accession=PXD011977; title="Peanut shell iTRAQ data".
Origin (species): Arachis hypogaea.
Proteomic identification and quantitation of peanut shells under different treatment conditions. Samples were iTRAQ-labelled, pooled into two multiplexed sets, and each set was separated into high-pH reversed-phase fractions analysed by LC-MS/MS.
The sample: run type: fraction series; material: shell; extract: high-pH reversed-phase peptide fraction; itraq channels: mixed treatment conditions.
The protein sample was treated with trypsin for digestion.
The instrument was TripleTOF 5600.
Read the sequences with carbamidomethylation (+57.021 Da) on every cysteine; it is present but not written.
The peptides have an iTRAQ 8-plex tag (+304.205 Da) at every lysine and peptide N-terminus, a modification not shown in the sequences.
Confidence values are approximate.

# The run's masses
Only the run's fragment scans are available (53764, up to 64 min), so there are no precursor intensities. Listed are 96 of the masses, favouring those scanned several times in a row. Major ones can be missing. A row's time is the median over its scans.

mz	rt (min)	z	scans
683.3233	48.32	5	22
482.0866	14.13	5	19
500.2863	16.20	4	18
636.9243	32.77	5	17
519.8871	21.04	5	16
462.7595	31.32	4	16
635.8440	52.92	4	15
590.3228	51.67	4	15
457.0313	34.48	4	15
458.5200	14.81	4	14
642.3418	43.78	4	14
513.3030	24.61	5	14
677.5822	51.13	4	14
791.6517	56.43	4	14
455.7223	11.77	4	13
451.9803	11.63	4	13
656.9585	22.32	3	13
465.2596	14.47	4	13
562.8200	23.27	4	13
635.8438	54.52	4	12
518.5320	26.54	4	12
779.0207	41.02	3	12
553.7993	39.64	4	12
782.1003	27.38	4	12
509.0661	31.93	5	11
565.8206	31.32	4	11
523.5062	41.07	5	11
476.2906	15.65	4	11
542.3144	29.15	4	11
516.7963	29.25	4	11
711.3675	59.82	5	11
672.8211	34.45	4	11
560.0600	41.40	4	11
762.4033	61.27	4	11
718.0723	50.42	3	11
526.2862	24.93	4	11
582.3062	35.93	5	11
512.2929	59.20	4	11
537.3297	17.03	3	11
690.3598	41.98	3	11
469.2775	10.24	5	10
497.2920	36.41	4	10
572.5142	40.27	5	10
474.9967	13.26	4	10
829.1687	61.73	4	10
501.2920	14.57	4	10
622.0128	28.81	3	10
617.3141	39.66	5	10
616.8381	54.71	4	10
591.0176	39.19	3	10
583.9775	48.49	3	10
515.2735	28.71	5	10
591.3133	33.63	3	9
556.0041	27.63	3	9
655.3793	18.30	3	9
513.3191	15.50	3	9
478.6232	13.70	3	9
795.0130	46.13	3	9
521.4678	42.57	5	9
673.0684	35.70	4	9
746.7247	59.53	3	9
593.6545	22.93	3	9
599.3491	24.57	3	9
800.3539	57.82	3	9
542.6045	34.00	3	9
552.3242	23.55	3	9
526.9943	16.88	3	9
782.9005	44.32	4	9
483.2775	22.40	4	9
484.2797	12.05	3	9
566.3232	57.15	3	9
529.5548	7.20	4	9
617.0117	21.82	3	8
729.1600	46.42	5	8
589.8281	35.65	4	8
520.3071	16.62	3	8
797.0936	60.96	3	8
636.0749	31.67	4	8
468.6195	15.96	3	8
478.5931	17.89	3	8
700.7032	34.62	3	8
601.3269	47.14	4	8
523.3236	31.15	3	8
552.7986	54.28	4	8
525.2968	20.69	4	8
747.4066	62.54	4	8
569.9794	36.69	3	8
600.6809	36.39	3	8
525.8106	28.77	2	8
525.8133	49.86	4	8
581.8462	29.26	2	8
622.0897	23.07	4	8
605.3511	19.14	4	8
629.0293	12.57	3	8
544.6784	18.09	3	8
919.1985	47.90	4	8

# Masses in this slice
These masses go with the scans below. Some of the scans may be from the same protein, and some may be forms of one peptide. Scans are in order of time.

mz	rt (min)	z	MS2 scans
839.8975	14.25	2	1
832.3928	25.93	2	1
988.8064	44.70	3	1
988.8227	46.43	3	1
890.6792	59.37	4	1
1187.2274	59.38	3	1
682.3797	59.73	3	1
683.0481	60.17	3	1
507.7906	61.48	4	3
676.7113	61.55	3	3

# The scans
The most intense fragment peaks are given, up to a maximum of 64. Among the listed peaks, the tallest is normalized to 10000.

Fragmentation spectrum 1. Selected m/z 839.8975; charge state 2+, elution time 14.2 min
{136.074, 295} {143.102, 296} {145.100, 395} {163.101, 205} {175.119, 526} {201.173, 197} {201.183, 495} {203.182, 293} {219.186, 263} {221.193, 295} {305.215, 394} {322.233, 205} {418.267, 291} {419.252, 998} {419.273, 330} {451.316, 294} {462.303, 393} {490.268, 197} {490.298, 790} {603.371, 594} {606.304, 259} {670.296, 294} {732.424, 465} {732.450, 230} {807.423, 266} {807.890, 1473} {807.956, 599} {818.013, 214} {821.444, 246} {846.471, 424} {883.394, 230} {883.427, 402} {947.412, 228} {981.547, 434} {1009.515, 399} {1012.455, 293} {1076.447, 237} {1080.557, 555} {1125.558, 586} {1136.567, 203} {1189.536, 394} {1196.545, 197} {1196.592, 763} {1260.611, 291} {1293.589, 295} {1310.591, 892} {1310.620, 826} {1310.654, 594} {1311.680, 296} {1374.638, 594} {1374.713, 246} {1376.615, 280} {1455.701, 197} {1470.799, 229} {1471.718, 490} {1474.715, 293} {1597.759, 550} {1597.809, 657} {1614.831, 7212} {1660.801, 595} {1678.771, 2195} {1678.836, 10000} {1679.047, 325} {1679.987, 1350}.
Fragment annotation:
ion	m/z
Imm-Y	136.074
y1	175.119
whole tag	305.215
b1	419.252
a2	462.303
b2	490.298
b3	603.371
y5	670.296
b4	732.424
b5	846.471
y7	947.412
b6	1009.515
y8	1076.447
b7	1080.557
y9	1189.536
Best hit: NALENYAYNM[Oxidation]R
Estimated confidence: fairly confident, 90%

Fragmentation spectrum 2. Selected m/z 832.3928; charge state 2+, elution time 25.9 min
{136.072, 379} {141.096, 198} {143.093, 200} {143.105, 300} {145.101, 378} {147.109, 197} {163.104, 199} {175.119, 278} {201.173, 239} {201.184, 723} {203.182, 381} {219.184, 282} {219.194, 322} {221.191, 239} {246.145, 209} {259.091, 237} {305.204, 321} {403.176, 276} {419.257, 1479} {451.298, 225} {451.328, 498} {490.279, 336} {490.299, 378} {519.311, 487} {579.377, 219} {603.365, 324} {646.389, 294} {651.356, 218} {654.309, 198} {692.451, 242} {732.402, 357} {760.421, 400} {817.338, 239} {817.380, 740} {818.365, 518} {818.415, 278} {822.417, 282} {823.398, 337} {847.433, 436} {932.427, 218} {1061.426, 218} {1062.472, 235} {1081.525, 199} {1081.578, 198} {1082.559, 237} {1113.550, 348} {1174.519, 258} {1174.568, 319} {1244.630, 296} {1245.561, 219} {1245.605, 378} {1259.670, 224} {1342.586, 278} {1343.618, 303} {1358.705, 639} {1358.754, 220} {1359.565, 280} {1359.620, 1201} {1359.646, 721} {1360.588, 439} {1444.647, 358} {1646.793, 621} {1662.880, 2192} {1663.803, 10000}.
Against scan 1, this peptide measures about 15.01 Da lighter. Recurring here: that scan's b1, b2, b3 and y1. Shifted by that mass: that scan's y8 to 1061.426, y9 to 1174.519.
Fragment annotation:
ion	m/z
y1	175.119
y3-NH3	403.176
b1	419.257
b2	490.299
b3	603.365
y5	654.309
y6	817.380
parent-H2O 2+	823.398
b5	847.433
y8	1061.426
y9	1174.519
b8	1244.630
y10	1245.561
parent	1663.803
Best hit: NALEN[Deamidated]YAYNMR
Estimated confidence: fairly confident, 95%

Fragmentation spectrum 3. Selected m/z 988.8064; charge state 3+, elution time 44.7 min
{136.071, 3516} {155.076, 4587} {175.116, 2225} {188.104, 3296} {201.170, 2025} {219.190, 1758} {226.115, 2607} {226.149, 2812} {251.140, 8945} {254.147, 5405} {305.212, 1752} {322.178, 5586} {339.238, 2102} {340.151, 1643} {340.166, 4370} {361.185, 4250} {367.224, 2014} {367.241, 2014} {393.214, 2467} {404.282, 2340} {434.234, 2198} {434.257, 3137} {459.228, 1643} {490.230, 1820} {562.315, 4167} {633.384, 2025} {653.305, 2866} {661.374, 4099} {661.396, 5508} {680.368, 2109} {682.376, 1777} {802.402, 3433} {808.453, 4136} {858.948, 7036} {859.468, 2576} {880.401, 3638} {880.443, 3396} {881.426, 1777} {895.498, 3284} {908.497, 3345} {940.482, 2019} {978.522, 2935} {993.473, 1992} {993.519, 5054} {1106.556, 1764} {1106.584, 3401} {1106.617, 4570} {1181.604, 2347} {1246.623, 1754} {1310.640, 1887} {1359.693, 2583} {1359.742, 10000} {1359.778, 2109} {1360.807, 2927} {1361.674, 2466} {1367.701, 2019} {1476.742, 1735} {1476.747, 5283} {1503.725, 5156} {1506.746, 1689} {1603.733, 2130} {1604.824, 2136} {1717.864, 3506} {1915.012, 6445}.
Fragment annotation:
ion	m/z
y1	175.116
whole tag	305.212
y3	361.185
b1	434.257
y4	490.230
b2	562.315
a3	633.384
b3	661.374
y12 2+	680.368
b4	808.453
y7	880.401
b5	895.498
b6-H2O	978.522
y8	993.519
y9	1106.584
b8	1246.623
y12	1359.742
b9	1361.674
y15	1717.864
Best hit: EQVFSTYSDN[Deamidated]QPGVLIQVYEGER via the M+1 peak
Estimated confidence: doubtful, 35%
Lower-ranked matches: EQVFSTYSDN[Deamidated]Q[Deamidated]PGVLIQVYEGER, doubtful, 30%; EQVFSTYSDNQ[Deamidated]PGVLIQVYEGER via the M+1 peak, doubtful, 20%
Deamidation and a 13C precursor both add about 1 Da.

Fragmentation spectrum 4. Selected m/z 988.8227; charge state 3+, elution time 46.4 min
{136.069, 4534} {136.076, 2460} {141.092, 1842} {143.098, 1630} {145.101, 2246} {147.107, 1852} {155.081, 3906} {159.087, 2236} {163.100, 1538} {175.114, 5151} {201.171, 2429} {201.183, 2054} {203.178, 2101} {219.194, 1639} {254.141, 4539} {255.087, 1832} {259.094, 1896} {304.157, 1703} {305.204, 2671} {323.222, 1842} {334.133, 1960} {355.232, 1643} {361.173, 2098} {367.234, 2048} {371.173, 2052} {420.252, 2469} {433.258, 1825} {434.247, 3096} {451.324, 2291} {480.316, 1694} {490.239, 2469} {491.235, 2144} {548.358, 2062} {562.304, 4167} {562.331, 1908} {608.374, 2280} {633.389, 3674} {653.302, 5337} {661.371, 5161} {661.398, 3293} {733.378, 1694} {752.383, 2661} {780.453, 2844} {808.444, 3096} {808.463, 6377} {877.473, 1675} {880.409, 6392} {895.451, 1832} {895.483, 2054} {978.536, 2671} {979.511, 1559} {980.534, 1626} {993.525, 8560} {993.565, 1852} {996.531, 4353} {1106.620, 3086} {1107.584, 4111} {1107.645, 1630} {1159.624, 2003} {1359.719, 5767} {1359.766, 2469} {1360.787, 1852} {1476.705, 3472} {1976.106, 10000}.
Fragment annotation:
ion	m/z
Imm-Y	136.076
y2	304.157
int LIQ	355.232
int PGVL	367.234
b1	434.247
int PGVLI	480.316
b2	562.304
int PGVLIQ	608.374
a3	633.389
y5	653.302
b3	661.371
a4	780.453
b4	808.444
b5-H2O	877.473
y7	880.409
b5	895.483
b6-H2O	978.536
b6-NH3	979.511
b6	996.531
y12	1359.719
b10	1476.705
Best hit: EQVFSTYSDN[Deamidated]QPGVLIQVYEGER via the M+1 peak
Estimated confidence: leaning, 65%
Lower-ranked matches: EQVFSTYSDNQ[Deamidated]PGVLIQVYEGER via the M+1 peak, doubtful, 20%

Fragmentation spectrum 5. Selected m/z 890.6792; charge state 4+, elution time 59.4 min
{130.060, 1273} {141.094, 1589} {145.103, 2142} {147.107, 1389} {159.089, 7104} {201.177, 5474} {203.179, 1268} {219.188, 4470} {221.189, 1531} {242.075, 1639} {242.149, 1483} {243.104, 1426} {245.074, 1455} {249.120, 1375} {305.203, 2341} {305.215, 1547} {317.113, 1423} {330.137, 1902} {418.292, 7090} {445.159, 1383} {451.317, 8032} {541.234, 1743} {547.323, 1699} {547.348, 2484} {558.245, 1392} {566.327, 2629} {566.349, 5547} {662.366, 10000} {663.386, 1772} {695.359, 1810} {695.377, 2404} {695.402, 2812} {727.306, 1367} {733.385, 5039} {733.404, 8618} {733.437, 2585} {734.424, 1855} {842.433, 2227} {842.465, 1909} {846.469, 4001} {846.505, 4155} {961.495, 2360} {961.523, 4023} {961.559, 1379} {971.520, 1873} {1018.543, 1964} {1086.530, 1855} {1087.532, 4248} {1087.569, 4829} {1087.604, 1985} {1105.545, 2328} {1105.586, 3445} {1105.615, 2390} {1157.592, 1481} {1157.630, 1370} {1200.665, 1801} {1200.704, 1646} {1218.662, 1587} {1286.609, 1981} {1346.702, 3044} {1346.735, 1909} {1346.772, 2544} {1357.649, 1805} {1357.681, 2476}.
Fragment annotation:
ion	m/z
whole tag	305.215
int DSN	317.113
b1	418.292
int EADE	445.159
y1	451.317
b2	547.348
y2	566.349
b3	662.366
y3	695.377
b4	733.404
y4	842.465
b6	961.523
b7	1018.543
y6	1086.530
b8-H2O	1087.569
b8	1105.586
b9	1218.662
y8	1286.609
b10	1346.702
y9	1357.649
Best hit: IEDAIDGSIQWLDSNQLAEADEFEDK
Estimated confidence: confident, 99%

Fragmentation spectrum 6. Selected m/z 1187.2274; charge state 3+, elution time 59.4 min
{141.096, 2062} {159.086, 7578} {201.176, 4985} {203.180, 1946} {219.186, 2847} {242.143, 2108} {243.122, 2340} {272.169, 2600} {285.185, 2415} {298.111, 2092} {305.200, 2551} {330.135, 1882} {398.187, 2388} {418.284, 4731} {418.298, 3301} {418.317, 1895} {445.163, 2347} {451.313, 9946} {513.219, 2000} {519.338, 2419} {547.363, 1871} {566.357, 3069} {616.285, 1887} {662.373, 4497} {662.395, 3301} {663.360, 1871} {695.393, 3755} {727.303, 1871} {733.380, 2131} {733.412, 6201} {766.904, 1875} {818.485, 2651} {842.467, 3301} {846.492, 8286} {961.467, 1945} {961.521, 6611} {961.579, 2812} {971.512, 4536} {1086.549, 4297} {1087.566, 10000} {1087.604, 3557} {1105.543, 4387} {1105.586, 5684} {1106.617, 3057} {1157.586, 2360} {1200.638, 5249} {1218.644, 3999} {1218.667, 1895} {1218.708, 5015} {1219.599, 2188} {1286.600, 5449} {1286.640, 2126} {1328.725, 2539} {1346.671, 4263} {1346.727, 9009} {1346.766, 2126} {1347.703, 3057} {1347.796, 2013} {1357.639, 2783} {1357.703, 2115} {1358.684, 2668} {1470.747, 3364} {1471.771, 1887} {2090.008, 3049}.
The same neutral mass as scan 5, in a different charge state and at about the same time. Shared peaks include scan 5's b10, y1, y2, y3, y4, y6, y8 and y9.
Fragment annotation:
ion	m/z
b1	418.298
int EADE	445.163
y1	451.313
a2	519.338
y2	566.357
b3	662.373
y3	695.393
b4	733.412
y4	842.467
b5	846.492
b6	961.521
y5	971.512
y6	1086.549
b8-H2O	1087.566
b8	1105.586
y7	1157.586
b9-H2O	1200.638
b9	1218.644
y18-NH3 2+	1219.599
y8	1286.600
b10-H2O	1328.725
b10	1346.727
y9	1357.639
y10	1470.747
b16	2090.008
Best hit: IEDAIDGSIQWLDSNQLAEADEFEDK
Estimated confidence: confident, 99%

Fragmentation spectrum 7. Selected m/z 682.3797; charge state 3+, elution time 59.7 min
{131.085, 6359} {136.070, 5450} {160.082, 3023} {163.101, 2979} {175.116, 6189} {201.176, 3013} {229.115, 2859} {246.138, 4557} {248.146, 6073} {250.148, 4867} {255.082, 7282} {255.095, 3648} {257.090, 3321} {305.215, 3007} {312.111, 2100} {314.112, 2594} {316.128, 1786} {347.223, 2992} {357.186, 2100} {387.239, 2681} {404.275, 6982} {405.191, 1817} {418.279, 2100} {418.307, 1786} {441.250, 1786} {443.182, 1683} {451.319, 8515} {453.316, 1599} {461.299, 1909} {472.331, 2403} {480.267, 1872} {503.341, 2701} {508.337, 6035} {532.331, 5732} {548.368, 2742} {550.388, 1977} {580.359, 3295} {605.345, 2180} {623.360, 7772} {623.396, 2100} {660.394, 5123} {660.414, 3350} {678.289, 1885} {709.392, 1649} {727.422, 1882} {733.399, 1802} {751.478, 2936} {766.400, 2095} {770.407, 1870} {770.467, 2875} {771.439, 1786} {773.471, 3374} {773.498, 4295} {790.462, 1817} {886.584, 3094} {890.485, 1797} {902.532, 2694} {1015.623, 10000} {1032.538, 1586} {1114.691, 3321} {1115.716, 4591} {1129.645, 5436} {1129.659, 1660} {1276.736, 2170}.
Fragment annotation:
ion	m/z
b1	404.275
y1	451.319
y2	508.337
b2	532.331
y3-NH3	605.345
b3	660.394
b4	773.471
b7	1129.659
b8	1276.736
Best hit: VQQLLQDFFNGK
Estimated confidence: confident, 99%

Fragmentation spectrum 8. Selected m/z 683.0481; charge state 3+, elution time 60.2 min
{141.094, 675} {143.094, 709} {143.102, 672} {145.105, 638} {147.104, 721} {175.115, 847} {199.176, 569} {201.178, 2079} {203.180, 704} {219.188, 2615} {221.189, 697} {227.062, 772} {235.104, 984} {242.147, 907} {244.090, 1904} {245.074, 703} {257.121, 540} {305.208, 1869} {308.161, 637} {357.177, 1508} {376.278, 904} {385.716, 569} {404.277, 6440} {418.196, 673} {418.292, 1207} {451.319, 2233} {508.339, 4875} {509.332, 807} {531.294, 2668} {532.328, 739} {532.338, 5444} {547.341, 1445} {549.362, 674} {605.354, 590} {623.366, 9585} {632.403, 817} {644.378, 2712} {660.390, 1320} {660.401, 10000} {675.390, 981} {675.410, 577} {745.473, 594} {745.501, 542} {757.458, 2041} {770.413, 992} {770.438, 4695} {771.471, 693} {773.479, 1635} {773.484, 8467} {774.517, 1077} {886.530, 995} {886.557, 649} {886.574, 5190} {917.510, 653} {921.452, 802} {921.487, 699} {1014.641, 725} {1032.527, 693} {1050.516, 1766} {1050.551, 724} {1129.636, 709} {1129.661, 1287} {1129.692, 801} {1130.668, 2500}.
Fragment annotation:
ion	m/z
int LQD	357.177
y4 2+	385.716
b1	404.277
y1	451.319
y2	508.339
b2	532.338
y3-H2O	605.354
y3	623.366
a3	632.403
b3	660.401
y4	770.438
b4	773.484
b5	886.574
y5	917.510
b6	1014.641
y6	1032.527
b7	1129.661
b7 13C	1130.668
Best hit: VQQLLQDFFN[Deamidated]GK via the M+1 peak
Estimated confidence: fairly confident, 90%

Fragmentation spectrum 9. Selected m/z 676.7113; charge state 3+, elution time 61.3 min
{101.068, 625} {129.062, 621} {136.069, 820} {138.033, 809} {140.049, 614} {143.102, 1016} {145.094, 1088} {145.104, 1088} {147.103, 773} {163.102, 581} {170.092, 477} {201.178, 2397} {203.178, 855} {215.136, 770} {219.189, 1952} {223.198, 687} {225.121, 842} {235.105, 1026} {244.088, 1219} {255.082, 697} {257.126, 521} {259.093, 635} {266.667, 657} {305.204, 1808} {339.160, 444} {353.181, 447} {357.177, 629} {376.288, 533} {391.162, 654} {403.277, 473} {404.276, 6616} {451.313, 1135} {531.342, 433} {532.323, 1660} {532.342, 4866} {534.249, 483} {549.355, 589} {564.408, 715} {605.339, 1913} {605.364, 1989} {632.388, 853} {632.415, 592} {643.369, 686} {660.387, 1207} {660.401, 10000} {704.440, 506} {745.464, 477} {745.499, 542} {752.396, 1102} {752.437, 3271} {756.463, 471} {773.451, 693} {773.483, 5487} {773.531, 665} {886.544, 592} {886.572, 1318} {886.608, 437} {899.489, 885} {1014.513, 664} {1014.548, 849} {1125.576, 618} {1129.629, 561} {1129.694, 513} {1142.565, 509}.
Relative to scan 7, the neutral mass is about 17.01 Da lighter. Recurring here: that scan's b1, b2, b3, b4 and y1.
Fragment annotation:
ion	m/z
int QQ	257.126
int LQD	357.177
a1	376.288
int QDF	391.162
b1	404.276
y1	451.313
b2	532.342
y3	605.364
a3	632.415
b3-NH3	643.369
b3	660.401
y4	752.437
b4-NH3	756.463
b4	773.483
b5	886.572
y5	899.489
y6	1014.513
y7	1142.565
Best hit: VQQLLQDFFN[Ammonia-loss]GK
Estimated confidence: leaning, 75%

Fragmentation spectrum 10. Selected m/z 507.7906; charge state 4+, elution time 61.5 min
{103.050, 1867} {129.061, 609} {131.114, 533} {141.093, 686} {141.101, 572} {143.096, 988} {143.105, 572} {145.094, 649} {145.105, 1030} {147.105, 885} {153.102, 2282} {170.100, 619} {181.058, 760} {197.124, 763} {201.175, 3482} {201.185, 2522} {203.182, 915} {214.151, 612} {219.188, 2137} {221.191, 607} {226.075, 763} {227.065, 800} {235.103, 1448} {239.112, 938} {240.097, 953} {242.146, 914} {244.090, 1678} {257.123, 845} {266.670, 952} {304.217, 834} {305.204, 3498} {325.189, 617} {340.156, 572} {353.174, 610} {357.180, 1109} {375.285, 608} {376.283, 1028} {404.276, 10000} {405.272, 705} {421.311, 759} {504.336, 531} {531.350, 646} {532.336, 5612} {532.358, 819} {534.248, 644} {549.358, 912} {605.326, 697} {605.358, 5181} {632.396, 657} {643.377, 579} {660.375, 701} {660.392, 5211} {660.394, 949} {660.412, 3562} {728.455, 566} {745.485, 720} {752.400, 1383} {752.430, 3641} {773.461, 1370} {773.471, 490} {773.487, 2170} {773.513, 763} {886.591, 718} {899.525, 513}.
Fragment annotation:
ion	m/z
a1	376.283
b1	404.276
a2	504.336
b2	532.336
y3	605.358
a3	632.396
b3-NH3	643.377
b3	660.394
a4	745.485
y4	752.430
b4	773.487
Best hit: VQQLLQDFFN[Ammonia-loss]GK
Estimated confidence: tentative, 40%

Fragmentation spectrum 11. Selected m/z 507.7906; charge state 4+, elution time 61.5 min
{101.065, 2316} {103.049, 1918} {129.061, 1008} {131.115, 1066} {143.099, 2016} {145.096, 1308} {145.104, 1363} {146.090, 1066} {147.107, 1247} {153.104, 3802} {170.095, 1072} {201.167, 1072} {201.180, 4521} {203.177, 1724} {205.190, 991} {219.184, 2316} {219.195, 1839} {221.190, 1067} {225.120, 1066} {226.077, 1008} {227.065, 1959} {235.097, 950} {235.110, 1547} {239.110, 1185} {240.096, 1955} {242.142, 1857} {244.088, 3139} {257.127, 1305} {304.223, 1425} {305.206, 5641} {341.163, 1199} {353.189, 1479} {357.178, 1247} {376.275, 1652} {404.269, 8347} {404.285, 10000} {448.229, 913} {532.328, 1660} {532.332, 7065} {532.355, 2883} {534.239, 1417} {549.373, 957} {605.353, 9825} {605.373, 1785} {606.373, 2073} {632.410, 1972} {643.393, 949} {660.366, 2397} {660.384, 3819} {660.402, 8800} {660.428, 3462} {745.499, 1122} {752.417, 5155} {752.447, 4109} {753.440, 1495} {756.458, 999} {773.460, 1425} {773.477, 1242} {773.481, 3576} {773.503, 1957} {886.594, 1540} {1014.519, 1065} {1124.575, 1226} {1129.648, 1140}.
Against scan 7, this peptide measures about 16.98 Da lighter. The peaks in common include that scan's b1, b2, b3, b4 and b7.
Fragment annotation:
ion	m/z
int LQD	357.178
b1	404.285
b2	532.332
y3	605.353
a3	632.410
b3	660.402
y4	752.417
b4-NH3	756.458
b4	773.481
y6	1014.519
y7-H2O	1124.575
b7	1129.648
Best hit: VQQLLQDFFN[Ammonia-loss]GK
Estimated confidence: leaning, 75%

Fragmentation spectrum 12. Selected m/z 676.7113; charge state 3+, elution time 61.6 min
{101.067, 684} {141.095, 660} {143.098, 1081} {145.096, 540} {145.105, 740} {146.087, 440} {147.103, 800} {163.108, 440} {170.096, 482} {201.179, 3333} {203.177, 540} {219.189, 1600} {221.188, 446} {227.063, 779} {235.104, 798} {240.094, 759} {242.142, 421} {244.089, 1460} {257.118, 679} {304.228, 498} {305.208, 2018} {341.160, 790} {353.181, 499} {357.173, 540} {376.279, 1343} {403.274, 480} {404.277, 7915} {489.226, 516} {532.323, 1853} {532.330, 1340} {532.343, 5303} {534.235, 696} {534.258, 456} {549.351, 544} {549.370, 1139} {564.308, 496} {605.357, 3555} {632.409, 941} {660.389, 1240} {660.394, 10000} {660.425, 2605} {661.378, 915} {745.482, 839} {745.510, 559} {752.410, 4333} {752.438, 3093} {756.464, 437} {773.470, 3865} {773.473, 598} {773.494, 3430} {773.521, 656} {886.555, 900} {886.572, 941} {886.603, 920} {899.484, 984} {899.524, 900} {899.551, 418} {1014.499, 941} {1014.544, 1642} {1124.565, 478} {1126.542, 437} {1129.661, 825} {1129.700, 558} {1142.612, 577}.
Against scan 7, this peptide measures about 17.01 Da lighter. Recurring here: scan 7's b1, b2, b3, b4 and b7.
Fragment annotation:
ion	m/z
a1	376.279
b1	404.277
b2	532.343
y3	605.357
a3	632.409
b3	660.394
y4	752.438
b4-NH3	756.464
b4	773.473
b5	886.572
y5	899.484
y7-H2O	1124.565
b7	1129.661
Best hit: VQQLLQDFFN[Ammonia-loss]GK
Estimated confidence: leaning, 75%

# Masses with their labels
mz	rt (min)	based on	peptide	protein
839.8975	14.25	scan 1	NALENYAYNM[Oxidation]R	Heat shock cognate 70 kDa protein (A0A445DA84)
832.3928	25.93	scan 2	NALEN[Deamidated]YAYNMR	Heat shock cognate 70 kDa protein (A0A445DA84)
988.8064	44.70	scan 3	EQVFSTYSDN[Deamidated]QPGVLIQVYEGER via the M+1 peak (uncertain)	Heat shock cognate 70 kDa protein (A0A445DA84)
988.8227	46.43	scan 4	EQVFSTYSDN[Deamidated]QPGVLIQVYEGER via the M+1 peak (uncertain)	Heat shock cognate 70 kDa protein (A0A445DA84)
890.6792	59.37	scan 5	IEDAIDGSIQWLDSNQLAEADEFEDK	Heat shock cognate 70 kDa protein (A0A445DA84)
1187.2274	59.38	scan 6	IEDAIDGSIQWLDSNQLAEADEFEDK	Heat shock cognate 70 kDa protein (A0A445DA84)
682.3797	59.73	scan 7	VQQLLQDFFNGK	Heat shock cognate 70 kDa protein (A0A445DA84)
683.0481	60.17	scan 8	VQQLLQDFFN[Deamidated]GK via the M+1 peak	Heat shock cognate 70 kDa protein (A0A445DA84)
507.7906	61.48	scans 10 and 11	VQQLLQDFFN[Ammonia-loss]GK (uncertain)	Heat shock cognate 70 kDa protein (A0A445DA84), if the peptide is right
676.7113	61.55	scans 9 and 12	VQQLLQDFFN[Ammonia-loss]GK (uncertain)	Heat shock cognate 70 kDa protein (A0A445DA84), if the peptide is right

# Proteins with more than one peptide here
- Scans 1, 2, 3, 4, 5, 6, 7 and 8: 4 peptides of Heat shock cognate 70 kDa protein (Ahy_A04g017192, A0A445DA84). These scans cover residues 179-190, 258-280, 373-383 and 403-428 of its 477 residues. Scans 9, 10, 11 and 12 may belong here too.